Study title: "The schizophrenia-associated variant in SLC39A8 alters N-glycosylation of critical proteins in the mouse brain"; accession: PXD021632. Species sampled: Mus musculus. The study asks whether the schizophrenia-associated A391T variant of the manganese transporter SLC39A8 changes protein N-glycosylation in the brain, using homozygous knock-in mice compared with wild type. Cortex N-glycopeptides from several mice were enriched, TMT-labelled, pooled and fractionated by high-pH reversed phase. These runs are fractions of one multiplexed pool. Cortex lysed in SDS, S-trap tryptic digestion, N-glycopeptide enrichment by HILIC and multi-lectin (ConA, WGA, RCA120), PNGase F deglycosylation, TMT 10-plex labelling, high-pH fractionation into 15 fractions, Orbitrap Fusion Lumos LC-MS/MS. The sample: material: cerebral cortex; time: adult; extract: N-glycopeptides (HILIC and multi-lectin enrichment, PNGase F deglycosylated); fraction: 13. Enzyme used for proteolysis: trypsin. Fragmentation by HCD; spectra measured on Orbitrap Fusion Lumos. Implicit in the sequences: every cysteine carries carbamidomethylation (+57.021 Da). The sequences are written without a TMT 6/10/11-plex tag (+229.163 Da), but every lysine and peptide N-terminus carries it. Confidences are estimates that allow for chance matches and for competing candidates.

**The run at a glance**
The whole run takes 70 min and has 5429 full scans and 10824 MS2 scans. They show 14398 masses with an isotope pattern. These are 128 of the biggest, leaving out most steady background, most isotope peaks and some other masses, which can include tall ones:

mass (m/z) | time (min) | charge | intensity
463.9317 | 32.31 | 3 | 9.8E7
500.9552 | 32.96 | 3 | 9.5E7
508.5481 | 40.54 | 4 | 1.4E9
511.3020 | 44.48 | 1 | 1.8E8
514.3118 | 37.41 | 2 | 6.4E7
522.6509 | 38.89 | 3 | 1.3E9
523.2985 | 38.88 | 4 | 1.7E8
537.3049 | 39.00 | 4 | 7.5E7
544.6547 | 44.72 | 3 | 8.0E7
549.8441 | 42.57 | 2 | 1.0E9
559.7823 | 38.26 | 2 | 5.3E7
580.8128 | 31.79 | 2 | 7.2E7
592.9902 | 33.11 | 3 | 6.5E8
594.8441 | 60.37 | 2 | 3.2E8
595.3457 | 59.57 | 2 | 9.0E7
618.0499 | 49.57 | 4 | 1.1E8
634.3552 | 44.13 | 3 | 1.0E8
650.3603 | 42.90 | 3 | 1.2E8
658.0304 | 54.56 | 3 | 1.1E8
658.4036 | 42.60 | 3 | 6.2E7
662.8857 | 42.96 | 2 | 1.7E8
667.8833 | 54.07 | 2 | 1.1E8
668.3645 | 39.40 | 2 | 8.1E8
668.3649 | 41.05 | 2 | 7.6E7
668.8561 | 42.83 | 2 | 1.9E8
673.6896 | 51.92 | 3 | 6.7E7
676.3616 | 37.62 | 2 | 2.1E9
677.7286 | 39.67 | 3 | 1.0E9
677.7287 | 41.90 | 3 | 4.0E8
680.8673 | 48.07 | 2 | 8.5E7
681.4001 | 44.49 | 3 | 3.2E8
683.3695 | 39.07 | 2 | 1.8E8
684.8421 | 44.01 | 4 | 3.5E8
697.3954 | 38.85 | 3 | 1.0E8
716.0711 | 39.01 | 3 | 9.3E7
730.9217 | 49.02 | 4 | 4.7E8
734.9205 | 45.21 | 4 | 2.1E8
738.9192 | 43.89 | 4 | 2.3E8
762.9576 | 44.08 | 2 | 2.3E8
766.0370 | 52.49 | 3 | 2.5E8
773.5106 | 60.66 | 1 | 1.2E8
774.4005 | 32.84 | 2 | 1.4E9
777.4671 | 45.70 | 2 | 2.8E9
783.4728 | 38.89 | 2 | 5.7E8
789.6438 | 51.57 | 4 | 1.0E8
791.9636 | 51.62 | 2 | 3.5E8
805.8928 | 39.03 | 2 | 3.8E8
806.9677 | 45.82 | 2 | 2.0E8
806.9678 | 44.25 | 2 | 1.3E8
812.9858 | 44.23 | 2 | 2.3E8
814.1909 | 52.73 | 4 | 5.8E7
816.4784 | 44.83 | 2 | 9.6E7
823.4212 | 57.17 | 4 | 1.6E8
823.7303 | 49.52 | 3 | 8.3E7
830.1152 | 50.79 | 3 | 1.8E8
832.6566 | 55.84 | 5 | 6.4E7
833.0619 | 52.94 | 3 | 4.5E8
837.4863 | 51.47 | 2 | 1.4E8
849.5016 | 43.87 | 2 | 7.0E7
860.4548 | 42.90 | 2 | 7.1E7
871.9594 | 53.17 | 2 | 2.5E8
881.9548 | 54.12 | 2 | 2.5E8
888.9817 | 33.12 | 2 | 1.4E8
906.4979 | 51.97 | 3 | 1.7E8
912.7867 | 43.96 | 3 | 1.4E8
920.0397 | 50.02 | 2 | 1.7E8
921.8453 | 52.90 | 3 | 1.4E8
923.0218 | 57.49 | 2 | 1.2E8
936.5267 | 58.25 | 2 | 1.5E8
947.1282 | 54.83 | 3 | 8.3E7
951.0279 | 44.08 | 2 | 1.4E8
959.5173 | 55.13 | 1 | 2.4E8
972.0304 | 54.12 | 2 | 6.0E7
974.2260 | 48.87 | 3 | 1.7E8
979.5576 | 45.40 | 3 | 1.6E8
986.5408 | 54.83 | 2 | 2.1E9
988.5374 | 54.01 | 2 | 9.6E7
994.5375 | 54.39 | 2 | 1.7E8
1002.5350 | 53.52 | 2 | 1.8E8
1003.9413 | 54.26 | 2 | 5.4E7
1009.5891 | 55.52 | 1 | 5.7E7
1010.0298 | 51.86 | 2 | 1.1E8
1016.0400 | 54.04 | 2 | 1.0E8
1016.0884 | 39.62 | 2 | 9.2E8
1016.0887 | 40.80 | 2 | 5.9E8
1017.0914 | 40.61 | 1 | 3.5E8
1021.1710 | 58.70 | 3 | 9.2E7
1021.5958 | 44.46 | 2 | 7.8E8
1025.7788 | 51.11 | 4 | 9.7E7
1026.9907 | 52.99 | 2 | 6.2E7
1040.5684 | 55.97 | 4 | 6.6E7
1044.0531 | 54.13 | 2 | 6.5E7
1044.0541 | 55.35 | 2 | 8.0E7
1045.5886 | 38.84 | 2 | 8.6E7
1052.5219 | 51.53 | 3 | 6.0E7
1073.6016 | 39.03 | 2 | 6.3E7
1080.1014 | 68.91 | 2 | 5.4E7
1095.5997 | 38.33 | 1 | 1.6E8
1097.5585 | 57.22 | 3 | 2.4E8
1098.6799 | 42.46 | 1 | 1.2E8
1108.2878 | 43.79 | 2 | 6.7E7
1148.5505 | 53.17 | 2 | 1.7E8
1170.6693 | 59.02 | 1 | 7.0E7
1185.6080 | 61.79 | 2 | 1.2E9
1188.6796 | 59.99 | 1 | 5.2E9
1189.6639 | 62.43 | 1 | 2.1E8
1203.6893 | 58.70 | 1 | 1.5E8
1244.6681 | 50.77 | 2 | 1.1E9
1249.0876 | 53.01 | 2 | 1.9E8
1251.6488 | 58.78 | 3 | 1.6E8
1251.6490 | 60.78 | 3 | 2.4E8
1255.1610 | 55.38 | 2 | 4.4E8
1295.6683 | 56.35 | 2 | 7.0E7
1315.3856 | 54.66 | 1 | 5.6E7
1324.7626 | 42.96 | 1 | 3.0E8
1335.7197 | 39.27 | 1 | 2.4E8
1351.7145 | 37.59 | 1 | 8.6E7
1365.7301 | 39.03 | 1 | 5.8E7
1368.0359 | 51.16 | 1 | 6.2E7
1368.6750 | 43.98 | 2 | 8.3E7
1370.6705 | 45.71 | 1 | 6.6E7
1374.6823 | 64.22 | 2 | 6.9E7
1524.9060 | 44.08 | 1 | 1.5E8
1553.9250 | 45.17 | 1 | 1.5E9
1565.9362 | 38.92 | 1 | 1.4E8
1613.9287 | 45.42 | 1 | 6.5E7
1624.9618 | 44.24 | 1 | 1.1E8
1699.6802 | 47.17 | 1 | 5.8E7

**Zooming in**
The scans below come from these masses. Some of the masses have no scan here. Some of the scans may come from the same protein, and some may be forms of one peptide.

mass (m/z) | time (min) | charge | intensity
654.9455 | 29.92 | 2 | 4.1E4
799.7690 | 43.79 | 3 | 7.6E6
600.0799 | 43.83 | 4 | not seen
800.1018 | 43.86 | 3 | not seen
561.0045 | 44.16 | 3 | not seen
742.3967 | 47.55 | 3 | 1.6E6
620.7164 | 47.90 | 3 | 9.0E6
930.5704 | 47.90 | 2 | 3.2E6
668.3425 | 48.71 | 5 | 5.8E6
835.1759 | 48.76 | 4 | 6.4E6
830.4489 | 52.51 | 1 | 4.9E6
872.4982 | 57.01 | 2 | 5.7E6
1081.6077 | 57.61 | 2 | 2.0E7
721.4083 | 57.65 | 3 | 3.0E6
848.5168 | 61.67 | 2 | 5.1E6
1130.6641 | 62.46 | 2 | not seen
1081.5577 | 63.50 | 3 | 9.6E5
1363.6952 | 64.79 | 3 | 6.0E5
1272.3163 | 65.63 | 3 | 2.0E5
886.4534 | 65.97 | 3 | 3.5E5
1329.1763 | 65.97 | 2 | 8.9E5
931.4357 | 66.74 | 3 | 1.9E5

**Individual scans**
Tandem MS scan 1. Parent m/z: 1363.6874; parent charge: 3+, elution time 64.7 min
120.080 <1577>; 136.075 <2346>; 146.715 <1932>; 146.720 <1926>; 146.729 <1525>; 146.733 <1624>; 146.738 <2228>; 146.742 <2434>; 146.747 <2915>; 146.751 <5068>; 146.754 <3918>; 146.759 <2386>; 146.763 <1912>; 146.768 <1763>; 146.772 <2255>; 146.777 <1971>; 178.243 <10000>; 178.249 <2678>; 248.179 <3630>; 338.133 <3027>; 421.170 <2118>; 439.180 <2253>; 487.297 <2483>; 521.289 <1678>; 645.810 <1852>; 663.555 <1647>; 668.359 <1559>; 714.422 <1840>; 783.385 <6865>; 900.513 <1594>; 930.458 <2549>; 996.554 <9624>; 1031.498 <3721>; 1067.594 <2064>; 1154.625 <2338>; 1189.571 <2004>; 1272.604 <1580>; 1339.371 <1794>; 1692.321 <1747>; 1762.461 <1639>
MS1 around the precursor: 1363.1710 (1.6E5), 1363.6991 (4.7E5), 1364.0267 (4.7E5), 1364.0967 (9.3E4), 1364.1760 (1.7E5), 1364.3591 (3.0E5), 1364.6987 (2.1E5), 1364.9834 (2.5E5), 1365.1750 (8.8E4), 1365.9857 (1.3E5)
Best match: AGYFN[Deamidated]FTSATITYLAQ[Deamidated]EDGPVVIGSTSAPGQGGILAQR (tentative); or AGYFN[Deamidated]FTSATITYLAQEDGPVVIGSTSAPGQGGILAQR at M+1 (tentative)
Deamidation and a 13C precursor both add about 1 Da.
Source protein: Translocon-associated protein subunit beta (Ssr2, Q9CPW5)
Peak identities (first sequence): 120.08 Imm-F; 136.08 Imm-Y; 487.30 y4; 521.29 b3; 668.36 b4; 714.42 y7; 783.39 b5; 930.46 b6; 996.55 y10; 1031.50 b7; 1067.59 y11; 1154.63 y12; 1189.57 b9; 1272.60 b10-H2O

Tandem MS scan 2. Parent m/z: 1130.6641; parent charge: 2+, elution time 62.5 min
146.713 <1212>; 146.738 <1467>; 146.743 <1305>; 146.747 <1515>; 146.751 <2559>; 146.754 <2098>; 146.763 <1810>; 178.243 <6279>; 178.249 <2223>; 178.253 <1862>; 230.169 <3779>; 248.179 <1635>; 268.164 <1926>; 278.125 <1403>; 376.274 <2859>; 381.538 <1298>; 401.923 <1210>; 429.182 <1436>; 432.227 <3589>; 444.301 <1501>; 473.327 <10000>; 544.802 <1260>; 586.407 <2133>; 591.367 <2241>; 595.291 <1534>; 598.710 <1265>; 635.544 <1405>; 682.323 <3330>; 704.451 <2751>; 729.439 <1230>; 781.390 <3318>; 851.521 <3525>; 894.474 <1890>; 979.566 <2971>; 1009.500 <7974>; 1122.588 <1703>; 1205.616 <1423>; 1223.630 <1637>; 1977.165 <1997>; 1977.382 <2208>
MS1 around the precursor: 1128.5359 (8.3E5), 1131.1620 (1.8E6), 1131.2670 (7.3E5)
Best match: SN[Deamidated]YSVIDLTPVAAILPK (confident)
Source protein: Bis(5'-adenosyl)-triphosphatase enpp4 (Enpp4, Q8BTJ4)
Peak identities: 230.17 intact tag; 268.16 int PVA; 376.27 y1; 432.23 b2; 473.33 y2; 586.41 y3; 595.29 b3; 682.32 b4; 781.39 b5; 894.47 b6; 1009.50 b7; 1122.59 b8; 1205.62 b9-H2O; 1223.63 b9

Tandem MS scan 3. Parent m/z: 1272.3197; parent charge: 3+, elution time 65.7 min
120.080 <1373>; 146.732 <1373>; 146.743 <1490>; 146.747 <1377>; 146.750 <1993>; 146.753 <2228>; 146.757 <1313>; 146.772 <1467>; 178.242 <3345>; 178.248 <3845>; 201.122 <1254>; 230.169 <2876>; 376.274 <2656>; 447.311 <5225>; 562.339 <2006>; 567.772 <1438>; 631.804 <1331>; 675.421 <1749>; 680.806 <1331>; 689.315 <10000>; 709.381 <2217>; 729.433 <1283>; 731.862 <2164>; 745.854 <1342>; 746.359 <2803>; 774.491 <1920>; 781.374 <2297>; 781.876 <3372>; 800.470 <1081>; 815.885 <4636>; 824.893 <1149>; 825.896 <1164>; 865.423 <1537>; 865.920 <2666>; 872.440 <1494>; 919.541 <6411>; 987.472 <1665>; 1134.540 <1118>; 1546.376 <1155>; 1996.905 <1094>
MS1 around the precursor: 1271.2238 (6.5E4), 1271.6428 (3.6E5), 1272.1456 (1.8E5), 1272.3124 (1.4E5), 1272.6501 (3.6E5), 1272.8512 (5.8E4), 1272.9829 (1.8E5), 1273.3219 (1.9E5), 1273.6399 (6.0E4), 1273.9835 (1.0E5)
Best match: VENHYDFQDIASVVALTQTYATAEPFIDAK (fairly confident)
Source protein: Synapsin-2 (Syn2, Q64332)
Peak identities: 120.08 Imm-F; 230.17 intact tag; 376.27 y1; 447.31 y2; 562.34 y3; 567.77 b7²⁺; 631.80 b8²⁺; 675.42 y4; 680.81 b9-NH3²⁺; 689.32 b9²⁺; 709.38 b4; 745.85 b10²⁺; 781.37 b11²⁺; 781.88 b11²⁺ isotope; 815.89 b12-H2O²⁺; 824.89 b12²⁺; 865.42 b13-H2O²⁺; 865.92 b13-H2O²⁺ isotope; 872.44 b5; 919.54 y6; 987.47 b6; 1134.54 b7

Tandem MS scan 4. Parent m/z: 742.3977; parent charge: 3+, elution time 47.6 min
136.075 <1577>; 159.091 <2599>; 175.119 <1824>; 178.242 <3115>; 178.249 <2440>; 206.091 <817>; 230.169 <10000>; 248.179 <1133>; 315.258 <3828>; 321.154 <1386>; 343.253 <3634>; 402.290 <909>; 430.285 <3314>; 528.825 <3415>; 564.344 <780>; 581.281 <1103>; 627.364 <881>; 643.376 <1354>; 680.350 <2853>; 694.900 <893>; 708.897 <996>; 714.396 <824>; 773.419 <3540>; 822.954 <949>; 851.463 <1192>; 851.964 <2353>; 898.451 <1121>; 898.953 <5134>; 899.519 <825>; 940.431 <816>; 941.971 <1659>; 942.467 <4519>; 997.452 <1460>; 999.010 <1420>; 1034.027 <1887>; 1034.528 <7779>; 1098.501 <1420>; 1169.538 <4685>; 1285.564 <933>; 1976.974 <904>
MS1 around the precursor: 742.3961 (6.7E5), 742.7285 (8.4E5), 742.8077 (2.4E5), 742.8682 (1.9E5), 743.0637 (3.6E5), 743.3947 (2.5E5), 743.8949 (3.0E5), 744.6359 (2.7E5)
Best match: ISPGKN[Deamidated]ATGMEVGWYR (confident)
Source protein: Myelin-oligodendrocyte glycoprotein (Mog, Q61885)
Peak identities: 136.08 Imm-Y; 159.09 Imm-W; 175.12 y1; 230.17 intact tag; 315.26 a1; 321.15 y2-NH3; 343.25 b1; 402.29 a2; 430.29 b2; 528.83 b6²⁺; 564.34 b7²⁺; 581.28 y4; 627.36 int PGKN[Deamidated]; 643.38 b9²⁺; 680.35 y5; 708.90 b10²⁺; 773.42 b11²⁺; 822.95 b12²⁺; 851.46 b13²⁺; 851.96 b13²⁺ isotope; 898.45 y14²⁺; 940.43 y7; 941.97 y15²⁺; 997.45 y8; 1098.50 y9; 1169.54 y10

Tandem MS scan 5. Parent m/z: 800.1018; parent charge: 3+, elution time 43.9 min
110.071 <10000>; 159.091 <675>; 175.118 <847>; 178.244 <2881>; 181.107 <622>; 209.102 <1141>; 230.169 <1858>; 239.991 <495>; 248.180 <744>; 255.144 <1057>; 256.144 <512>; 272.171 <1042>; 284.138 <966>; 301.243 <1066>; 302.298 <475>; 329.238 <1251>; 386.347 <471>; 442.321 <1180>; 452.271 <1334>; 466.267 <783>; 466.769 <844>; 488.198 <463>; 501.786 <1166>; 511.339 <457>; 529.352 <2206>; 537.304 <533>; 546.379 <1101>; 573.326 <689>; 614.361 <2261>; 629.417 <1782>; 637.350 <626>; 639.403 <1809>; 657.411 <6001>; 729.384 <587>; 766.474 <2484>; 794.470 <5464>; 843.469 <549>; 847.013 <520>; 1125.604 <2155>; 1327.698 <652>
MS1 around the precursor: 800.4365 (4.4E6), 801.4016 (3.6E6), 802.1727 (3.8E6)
Best match: VLSQHHAAAQPWIN[Deamidated]QTIPR at M+1 (fairly confident)
Source protein: Major facilitator superfamily domain-containing protein 4A (Mfsd4a, Q6PDC8)
Peak identities: 110.07 Imm-H; 159.09 Imm-W; 175.12 y1; 181.11 int HA-CO; 209.10 int HA; 230.17 intact tag; 255.14 y2-NH3; 256.14 int PW-CO; 272.17 y2; 284.14 int PW; 301.24 a1; 329.24 b1; 442.32 b2; 466.27 b6²⁺; 466.77 b6²⁺ isotope; 501.79 b7²⁺; 511.34 b3-H2O; 529.35 b3; 537.30 b8²⁺; 614.36 y5; 629.42 a4; 639.40 b4-H2O; 657.41 b4; 729.38 y6; 766.47 a5; 794.47 b5; 1125.60 y9

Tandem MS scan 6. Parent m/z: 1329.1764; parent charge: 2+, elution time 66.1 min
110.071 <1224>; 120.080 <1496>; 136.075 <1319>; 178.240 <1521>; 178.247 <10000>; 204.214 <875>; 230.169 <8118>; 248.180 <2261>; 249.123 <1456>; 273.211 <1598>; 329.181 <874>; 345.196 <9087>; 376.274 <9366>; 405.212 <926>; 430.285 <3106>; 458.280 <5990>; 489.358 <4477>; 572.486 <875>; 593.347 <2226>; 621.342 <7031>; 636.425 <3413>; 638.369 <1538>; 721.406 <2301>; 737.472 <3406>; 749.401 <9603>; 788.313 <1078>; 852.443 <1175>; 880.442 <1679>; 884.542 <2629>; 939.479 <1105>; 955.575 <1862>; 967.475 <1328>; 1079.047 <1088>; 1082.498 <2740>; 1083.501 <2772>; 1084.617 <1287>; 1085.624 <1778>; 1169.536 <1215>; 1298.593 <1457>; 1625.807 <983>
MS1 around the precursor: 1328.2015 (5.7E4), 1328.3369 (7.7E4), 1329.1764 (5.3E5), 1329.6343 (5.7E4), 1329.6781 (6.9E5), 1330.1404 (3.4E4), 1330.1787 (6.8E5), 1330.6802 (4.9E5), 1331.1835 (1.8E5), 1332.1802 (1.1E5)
Best match: DLYQMSDSQLYEAFTFLK (confident)
Source protein: Dihydropyrimidinase-related protein 1 (Crmp1, P97427)
Peak identities: 120.08 Imm-F; 136.08 Imm-Y; 230.17 intact tag; 249.12 int FT; 329.18 int SQL; 345.20 b1; 376.27 y1; 405.21 int LYQ; 430.29 a2; 458.28 b2; 489.36 y2; 593.35 a3; 621.34 b3; 636.43 y3; 721.41 a4; 737.47 y4; 749.40 b4; 852.44 a5; 880.44 b5; 884.54 y5; 939.48 a6; 955.58 y6; 967.48 b6; 1082.50 b7; 1083.50 b7 isotope; 1084.62 y7; 1169.54 b8

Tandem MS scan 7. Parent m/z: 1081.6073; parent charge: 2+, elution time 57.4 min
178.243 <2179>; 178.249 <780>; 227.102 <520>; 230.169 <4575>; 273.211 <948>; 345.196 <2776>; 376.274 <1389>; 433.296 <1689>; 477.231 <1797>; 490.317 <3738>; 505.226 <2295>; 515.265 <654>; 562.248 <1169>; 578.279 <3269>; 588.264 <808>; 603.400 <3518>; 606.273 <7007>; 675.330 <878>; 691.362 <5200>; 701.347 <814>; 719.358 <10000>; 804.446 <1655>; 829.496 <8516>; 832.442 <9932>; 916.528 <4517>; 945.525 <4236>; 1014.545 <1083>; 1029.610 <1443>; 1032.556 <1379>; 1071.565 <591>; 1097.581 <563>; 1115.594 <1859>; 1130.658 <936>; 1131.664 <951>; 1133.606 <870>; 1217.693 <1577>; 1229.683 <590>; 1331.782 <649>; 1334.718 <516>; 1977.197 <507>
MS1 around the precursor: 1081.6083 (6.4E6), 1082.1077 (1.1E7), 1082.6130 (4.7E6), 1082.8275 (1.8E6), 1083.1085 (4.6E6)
Best match: N[Deamidated]CTLLLSTLSPELGGK (confident)
Source protein: Myelin-associated glycoprotein (Mag, P20917)
Peak identities: 227.10 int PE; 230.17 intact tag; 345.20 b1; 376.27 y1; 433.30 y2; 477.23 a2; 490.32 y3; 505.23 b2; 578.28 a3; 588.26 b3-H2O; 603.40 y4; 606.27 b3; 691.36 a4; 701.35 b4-H2O; 719.36 b4; 804.45 a5; 829.50 y6; 832.44 b5; 916.53 y7; 945.53 b6; 1014.55 b7-H2O; 1029.61 y8; 1032.56 b7; 1115.59 b8-H2O; 1130.66 y9; 1131.66 y9 isotope; 1133.61 b8; 1217.69 y10

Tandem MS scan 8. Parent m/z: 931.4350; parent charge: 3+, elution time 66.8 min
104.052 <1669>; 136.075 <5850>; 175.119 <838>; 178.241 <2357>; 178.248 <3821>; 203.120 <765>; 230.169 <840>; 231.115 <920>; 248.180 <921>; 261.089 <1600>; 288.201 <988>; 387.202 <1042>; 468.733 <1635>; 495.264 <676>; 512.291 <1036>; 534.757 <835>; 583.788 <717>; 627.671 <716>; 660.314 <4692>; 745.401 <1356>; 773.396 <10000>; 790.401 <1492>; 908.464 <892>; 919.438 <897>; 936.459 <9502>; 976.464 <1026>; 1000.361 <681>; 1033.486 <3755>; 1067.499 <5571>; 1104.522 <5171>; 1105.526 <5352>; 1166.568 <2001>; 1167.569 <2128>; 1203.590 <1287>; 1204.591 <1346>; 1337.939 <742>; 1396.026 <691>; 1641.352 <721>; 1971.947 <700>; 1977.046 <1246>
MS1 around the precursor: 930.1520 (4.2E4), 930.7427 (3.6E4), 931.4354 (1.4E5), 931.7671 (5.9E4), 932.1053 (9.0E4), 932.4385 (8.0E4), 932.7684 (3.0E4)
Best match: DNSNLYMVMEYVAGGEMFSHLR (confident)
Source protein: cAMP-dependent protein kinase catalytic subunit alpha (Prkaca, P05132)
Peak identities: 104.05 Imm-M; 136.08 Imm-Y; 175.12 y1; 203.12 int MV-CO; 230.17 intact tag; 231.12 int MV; 261.09 int ME; 288.20 y2; 495.26 y4-NH3; 512.29 y4; 660.31 b4; 745.40 a5; 773.40 b5; 790.40 y6; 908.46 a6; 919.44 y7; 936.46 b6; 976.46 y8; 1033.49 y9; 1067.50 b7; 1104.52 y10; 1105.53 y10 isotope; 1166.57 b8; 1167.57 b8 isotope; 1203.59 y11; 1204.59 y11 isotope

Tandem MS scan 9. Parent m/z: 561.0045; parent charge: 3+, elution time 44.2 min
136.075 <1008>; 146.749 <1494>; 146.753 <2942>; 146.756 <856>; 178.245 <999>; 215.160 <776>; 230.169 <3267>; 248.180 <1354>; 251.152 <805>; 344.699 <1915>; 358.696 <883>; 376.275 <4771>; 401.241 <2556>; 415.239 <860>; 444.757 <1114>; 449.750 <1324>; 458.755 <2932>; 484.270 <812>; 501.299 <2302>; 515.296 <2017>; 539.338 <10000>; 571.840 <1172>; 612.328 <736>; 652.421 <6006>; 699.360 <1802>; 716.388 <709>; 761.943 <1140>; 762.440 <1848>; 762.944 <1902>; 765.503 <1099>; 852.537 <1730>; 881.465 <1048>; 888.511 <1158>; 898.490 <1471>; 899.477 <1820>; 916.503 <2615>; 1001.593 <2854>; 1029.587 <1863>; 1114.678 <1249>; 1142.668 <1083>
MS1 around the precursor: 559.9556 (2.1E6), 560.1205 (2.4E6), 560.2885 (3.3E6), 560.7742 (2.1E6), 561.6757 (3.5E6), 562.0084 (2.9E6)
Best match: RN[Deamidated]QSLSLLYK (confident)
Source protein: Amyloid beta precursor like protein 2 (Aplp2, Q06335)
Peak identities: 136.08 Imm-Y; 230.17 intact tag; 251.15 b2²⁺; 358.70 b4²⁺; 376.28 y1; 401.24 int SLSL; 415.24 b5²⁺; 449.75 b6-H2O²⁺; 458.76 b6²⁺; 484.27 b2-NH3; 501.30 b2; 515.30 b7²⁺; 539.34 y2; 571.84 b8²⁺; 612.33 b3-NH3; 652.42 y3; 699.36 b4-NH3; 716.39 b4; 765.50 y4; 852.54 y5; 888.51 a6; 898.49 b6-H2O; 899.48 b6-NH3; 916.50 b6; 1001.59 a7; 1029.59 b7; 1114.68 a8; 1142.67 b8

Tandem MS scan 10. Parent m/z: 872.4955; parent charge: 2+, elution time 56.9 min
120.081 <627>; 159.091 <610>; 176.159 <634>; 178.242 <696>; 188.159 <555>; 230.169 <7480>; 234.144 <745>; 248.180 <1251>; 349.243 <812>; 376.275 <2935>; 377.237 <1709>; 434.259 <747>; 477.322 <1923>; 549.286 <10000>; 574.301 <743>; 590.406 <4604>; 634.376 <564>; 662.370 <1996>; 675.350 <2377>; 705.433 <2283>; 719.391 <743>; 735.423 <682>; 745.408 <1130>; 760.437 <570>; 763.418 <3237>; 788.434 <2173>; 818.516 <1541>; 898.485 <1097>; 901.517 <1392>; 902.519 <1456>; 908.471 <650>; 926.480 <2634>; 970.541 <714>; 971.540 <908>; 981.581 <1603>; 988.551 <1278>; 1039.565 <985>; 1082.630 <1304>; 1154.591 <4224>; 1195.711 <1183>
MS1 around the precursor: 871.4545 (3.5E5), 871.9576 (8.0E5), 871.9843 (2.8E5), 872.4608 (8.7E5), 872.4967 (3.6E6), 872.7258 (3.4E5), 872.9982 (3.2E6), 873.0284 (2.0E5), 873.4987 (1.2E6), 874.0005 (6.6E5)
Best match: FGN[Deamidated]LTYLN[Deamidated]LTK (confident)
Source protein: Protein ELFN1 (Elfn1, Q8C8T7)
Peak identities: 120.08 Imm-F; 230.17 intact tag; 349.24 a1; 376.28 y1; 377.24 b1; 434.26 b2; 477.32 y2; 549.29 b3; 590.41 y3; 634.38 a4; 662.37 b4; 705.43 y4; 735.42 a5; 745.41 b5-H2O; 763.42 b5; 818.52 y5; 898.49 a6; 908.47 b6-H2O; 926.48 b6; 981.58 y6; 1039.57 b7; 1082.63 y7; 1154.59 b8; 1195.71 y8

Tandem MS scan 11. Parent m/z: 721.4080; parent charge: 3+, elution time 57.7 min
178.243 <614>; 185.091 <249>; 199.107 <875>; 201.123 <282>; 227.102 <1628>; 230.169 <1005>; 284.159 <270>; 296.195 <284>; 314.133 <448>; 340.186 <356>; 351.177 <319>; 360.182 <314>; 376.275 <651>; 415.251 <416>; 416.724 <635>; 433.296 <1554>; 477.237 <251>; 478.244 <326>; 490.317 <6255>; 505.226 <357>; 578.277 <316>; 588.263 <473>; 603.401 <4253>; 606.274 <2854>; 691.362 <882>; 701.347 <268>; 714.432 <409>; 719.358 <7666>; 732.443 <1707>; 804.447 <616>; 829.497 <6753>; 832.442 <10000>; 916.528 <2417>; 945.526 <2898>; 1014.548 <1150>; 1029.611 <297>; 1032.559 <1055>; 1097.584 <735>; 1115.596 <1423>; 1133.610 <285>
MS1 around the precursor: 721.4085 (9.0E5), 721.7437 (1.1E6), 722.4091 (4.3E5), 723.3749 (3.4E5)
Same neutral mass as scan 7, at another charge and at about the same time. Recurring here: scan 7's b8, y1, y2, y3, y4, y6, y7 and y8.
Best match: N[Deamidated]CTLLLSTLSPELGGK (confident)
Source protein: Myelin-associated glycoprotein (Mag, P20917)
Peak identities: 185.09 int SP; 199.11 int PE-CO; 201.12 int LS; 227.10 int PE; 230.17 intact tag; 314.13 int SPE; 340.19 int PEL; 376.28 y1; 415.25 y6²⁺; 433.30 y2; 490.32 y3; 505.23 b2; 578.28 a3; 588.26 b3-H2O; 603.40 y4; 606.27 b3; 691.36 a4; 701.35 b4-H2O; 714.43 y5-H2O; 719.36 b4; 732.44 y5; 804.45 a5; 829.50 y6; 832.44 b5; 916.53 y7; 945.53 b6; 1014.55 b7-H2O; 1029.61 y8; 1032.56 b7; 1115.60 b8-H2O; 1133.61 b8

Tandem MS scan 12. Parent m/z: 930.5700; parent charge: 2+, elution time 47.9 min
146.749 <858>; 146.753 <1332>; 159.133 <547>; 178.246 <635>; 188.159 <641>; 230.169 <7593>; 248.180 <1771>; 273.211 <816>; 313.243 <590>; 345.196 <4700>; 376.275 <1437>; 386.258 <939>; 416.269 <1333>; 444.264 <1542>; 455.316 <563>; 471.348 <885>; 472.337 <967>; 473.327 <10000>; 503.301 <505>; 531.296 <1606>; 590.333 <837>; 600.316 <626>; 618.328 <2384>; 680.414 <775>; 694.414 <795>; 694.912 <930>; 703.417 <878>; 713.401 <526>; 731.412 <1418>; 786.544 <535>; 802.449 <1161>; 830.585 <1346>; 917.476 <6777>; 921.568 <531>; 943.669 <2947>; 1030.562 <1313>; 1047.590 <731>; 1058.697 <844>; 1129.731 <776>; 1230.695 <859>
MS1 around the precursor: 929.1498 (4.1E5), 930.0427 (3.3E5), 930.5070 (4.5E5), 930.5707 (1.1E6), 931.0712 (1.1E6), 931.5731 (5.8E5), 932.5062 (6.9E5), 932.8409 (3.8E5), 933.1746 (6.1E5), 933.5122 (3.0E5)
Best match: N[Deamidated]VSSLADLKPK (confident)
Source protein: SLIT and NTRK-like protein 1 (Slitrk1, Q810C1)
Peak identities: 230.17 intact tag; 345.20 b1; 376.28 y1; 416.27 a2; 444.26 b2; 455.32 y2-H2O; 471.35 int LK; 473.33 y2; 503.30 a3; 531.30 b3; 590.33 a4; 600.32 b4-H2O; 618.33 b4; 694.41 b9²⁺; 694.91 b9²⁺ isotope; 703.42 a5; 713.40 b5-H2O; 731.41 b5; 802.45 b6; 830.59 y3; 917.48 b7; 921.57 precursor-H2O²⁺; 943.67 y4; 1030.56 b8; 1058.70 y5; 1129.73 y6

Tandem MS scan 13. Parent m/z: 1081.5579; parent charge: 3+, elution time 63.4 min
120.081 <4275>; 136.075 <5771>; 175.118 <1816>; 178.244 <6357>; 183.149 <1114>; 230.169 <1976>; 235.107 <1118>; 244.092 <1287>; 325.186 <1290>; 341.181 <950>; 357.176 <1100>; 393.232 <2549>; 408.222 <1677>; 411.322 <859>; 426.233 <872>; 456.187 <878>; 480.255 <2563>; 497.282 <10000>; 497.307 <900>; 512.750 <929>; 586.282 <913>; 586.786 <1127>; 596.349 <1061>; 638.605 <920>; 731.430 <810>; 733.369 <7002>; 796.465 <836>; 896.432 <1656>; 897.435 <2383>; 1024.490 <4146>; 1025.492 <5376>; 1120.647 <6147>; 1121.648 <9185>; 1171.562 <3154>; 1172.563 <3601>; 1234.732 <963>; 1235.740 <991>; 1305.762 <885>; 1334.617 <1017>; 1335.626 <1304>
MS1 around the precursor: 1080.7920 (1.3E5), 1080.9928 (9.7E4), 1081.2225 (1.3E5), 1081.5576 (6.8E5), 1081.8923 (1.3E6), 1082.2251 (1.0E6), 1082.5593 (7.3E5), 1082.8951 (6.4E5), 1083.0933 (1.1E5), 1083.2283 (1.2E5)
Best match: YPQDYQFYIQNFTALPLN[Deamidated]TVVPPQR (tentative); or YPQDYQFYIQN[Deamidated]FTALPLNTVVPPQR (doubtful); or YPQDYQFYIQ[Deamidated]NFTALPLNTVVPPQR (doubtful)
The fragments leave the site open.
Source protein: Translocon-associated protein subunit alpha (Ssr1, Q9CY50)
Peak identities (first sequence): 120.08 Imm-F; 136.08 Imm-Y; 175.12 y1; 230.17 intact tag; 244.09 int QD; 393.23 b1; 480.26 y4-NH3; 497.28 y4; 596.35 y5; 733.37 b4; 796.47 y7; 896.43 b5; 1024.49 b6; 1171.56 b7; 1172.56 b7 isotope; 1334.62 b8; 1335.63 b8 isotope

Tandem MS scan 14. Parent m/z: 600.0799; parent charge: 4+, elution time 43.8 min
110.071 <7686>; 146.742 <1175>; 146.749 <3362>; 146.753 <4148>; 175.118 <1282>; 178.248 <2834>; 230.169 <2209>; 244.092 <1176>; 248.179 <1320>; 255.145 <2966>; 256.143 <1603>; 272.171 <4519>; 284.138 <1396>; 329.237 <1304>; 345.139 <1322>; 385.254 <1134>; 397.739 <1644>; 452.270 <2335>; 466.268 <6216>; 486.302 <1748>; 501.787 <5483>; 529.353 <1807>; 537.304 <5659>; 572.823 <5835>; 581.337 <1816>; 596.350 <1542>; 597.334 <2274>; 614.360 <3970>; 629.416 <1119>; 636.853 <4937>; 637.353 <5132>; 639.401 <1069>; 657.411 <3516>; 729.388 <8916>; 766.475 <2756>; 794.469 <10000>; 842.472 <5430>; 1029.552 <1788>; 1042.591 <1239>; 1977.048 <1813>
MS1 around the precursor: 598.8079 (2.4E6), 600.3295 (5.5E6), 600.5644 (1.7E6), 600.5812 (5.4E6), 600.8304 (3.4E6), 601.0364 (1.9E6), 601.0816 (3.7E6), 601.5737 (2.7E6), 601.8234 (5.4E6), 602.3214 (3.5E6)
Best match: VLSQHHAAAQPWIN[Deamidated]QTIPR (confident)
Source protein: Major facilitator superfamily domain-containing protein 4A (Mfsd4a, Q6PDC8)
Peak identities: 110.07 Imm-H; 175.12 y1; 230.17 intact tag; 244.09 int N[Deamidated]Q; 255.15 y2-NH3; 256.14 int PW-CO; 272.17 y2; 284.14 int PW; 329.24 b1; 345.14 int N[Deamidated]QT; 385.25 y3; 397.74 b5²⁺; 466.27 b6²⁺; 486.30 y4; 501.79 b7²⁺; 529.35 b3; 537.30 b8²⁺; 572.82 b9²⁺; 596.35 y5-H2O; 597.33 y5-NH3; 614.36 y5; 629.42 a4; 636.85 b10²⁺; 637.35 b10²⁺ isotope; 639.40 b4-H2O; 657.41 b4; 729.39 y6; 766.48 a5; 794.47 b5; 842.47 y7

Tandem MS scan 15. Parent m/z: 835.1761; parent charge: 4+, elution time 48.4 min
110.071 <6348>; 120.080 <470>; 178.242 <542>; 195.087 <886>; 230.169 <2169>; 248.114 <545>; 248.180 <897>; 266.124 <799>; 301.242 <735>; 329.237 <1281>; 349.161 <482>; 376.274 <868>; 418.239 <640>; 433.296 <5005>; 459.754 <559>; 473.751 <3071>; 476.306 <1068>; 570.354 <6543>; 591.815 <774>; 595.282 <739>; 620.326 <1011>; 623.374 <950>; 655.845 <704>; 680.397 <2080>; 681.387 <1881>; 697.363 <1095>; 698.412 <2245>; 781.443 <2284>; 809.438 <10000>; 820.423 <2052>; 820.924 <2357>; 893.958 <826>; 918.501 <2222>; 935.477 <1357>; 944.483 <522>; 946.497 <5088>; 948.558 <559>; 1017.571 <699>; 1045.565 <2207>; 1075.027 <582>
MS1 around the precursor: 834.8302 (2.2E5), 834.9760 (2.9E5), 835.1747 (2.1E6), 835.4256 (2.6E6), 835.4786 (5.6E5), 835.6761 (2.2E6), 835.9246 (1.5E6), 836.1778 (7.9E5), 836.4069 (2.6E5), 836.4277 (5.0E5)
Best match: VFFGEHVHGATIN[Deamidated]FTMENQIHQHGK (fairly confident)
Source protein: Synaptic vesicle glycoprotein 2B (Sv2b, Q8BG39)
Peak identities: 110.07 Imm-H; 120.08 Imm-F; 195.09 int HG; 230.17 intact tag; 266.12 int HQ; 301.24 a1; 329.24 b1; 376.27 y1; 418.24 y5²⁺; 433.30 y2; 473.75 b6²⁺; 476.31 b2; 570.35 y3; 591.82 b8²⁺; 620.33 b9²⁺; 623.37 b3; 655.85 b10²⁺; 680.40 b4; 681.39 y4-NH3; 697.36 b11-H2O²⁺; 698.41 y4; 781.44 a5; 809.44 b5; 820.42 b13²⁺; 820.92 b13²⁺ isotope; 893.96 b14²⁺; 918.50 a6; 935.48 b15-H2O²⁺; 944.48 b15²⁺; 946.50 b6; 948.56 y6; 1017.57 a7; 1045.57 b7

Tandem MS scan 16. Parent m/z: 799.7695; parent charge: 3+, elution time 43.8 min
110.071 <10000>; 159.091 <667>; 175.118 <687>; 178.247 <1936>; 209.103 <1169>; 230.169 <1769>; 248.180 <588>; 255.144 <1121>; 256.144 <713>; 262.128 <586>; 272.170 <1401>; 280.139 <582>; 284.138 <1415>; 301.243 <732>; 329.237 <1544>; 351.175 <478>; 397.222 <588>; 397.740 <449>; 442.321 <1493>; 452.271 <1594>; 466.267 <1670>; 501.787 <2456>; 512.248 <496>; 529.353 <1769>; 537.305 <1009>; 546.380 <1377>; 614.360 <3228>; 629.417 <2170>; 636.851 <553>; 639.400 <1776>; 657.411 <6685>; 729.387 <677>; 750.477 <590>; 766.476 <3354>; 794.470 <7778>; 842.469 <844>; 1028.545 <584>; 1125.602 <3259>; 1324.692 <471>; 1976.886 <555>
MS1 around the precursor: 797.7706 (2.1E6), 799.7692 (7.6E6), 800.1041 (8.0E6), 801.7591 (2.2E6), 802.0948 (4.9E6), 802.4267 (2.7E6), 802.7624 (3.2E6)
The same neutral mass as scan 14, at another charge and at about the same time. Recurring here: that scan's b7²⁺, b8²⁺, b10²⁺, y1, y2, y5, y6 and y7.
Best match: VLSQHHAAAQPWIN[Deamidated]QTIPR (fairly confident)
Source protein: Major facilitator superfamily domain-containing protein 4A (Mfsd4a, Q6PDC8)
Peak identities: 110.07 Imm-H; 159.09 Imm-W; 175.12 y1; 209.10 int HA; 230.17 intact tag; 255.14 y2-NH3; 256.14 int PW-CO; 272.17 y2; 280.14 int HAA; 284.14 int PW; 301.24 a1; 329.24 b1; 351.18 int HAAA; 397.22 int PWI; 397.74 b5²⁺; 442.32 b2; 466.27 b6²⁺; 501.79 b7²⁺; 512.25 int PWIN[Deamidated]; 529.35 b3; 537.31 b8²⁺; 614.36 y5; 629.42 a4; 636.85 b10²⁺; 639.40 b4-H2O; 657.41 b4; 729.39 y6; 766.48 a5; 794.47 b5; 842.47 y7; 1028.55 y8; 1125.60 y9; 1324.69 y11

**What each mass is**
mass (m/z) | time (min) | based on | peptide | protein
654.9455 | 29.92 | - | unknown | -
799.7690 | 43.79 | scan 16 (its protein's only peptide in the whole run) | VLSQHHAAAQPWIN[Deamidated]QTIPR | Mfsd4a (rests on one peptide)
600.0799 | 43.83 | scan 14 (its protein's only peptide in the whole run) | VLSQHHAAAQPWIN[Deamidated]QTIPR | Mfsd4a (rests on one peptide)
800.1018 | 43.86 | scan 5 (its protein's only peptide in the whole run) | VLSQHHAAAQPWIN[Deamidated]QTIPR at M+1 | Mfsd4a (rests on one peptide)
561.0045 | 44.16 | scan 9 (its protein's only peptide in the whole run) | RN[Deamidated]QSLSLLYK | Aplp2 (rests on one peptide)
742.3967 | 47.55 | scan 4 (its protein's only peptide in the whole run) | ISPGKN[Deamidated]ATGMEVGWYR | Mog (rests on one peptide)
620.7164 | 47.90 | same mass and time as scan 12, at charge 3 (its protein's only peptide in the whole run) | N[Deamidated]VSSLADLKPK | Slitrk1 (rests on one peptide)
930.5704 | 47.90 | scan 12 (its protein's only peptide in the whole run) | N[Deamidated]VSSLADLKPK | Slitrk1 (rests on one peptide)
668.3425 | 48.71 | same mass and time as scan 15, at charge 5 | VFFGEHVHGATIN[Deamidated]FTMENQIHQHGK | Sv2b
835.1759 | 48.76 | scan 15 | VFFGEHVHGATIN[Deamidated]FTMENQIHQHGK | Sv2b
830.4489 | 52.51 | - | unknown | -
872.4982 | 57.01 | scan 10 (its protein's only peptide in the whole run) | FGN[Deamidated]LTYLN[Deamidated]LTK | Elfn1 (rests on one peptide)
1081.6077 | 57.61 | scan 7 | N[Deamidated]CTLLLSTLSPELGGK | Mag
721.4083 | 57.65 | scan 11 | N[Deamidated]CTLLLSTLSPELGGK | Mag
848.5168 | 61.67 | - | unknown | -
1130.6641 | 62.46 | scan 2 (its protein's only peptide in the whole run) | SN[Deamidated]YSVIDLTPVAAILPK | Enpp4 (rests on one peptide)
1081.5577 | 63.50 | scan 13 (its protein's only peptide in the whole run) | YPQDYQFYIQNFTALPLN[Deamidated]TVVPPQR (site uncertain) | Ssr1 (rests on one peptide)
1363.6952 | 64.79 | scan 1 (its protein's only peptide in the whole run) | AGYFN[Deamidated]FTSATITYLAQ[Deamidated]EDGPVVIGSTSAPGQGGILAQR (uncertain) | Ssr2 (rests on one peptide)
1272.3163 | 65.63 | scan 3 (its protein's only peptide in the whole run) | VENHYDFQDIASVVALTQTYATAEPFIDAK | Syn2 (rests on one peptide)
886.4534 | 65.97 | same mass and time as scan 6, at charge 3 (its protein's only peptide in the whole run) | DLYQMSDSQLYEAFTFLK | Crmp1 (rests on one peptide)
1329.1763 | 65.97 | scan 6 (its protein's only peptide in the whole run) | DLYQMSDSQLYEAFTFLK | Crmp1 (rests on one peptide)
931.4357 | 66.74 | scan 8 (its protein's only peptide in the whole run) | DNSNLYMVMEYVAGGEMFSHLR | Prkaca (rests on one peptide)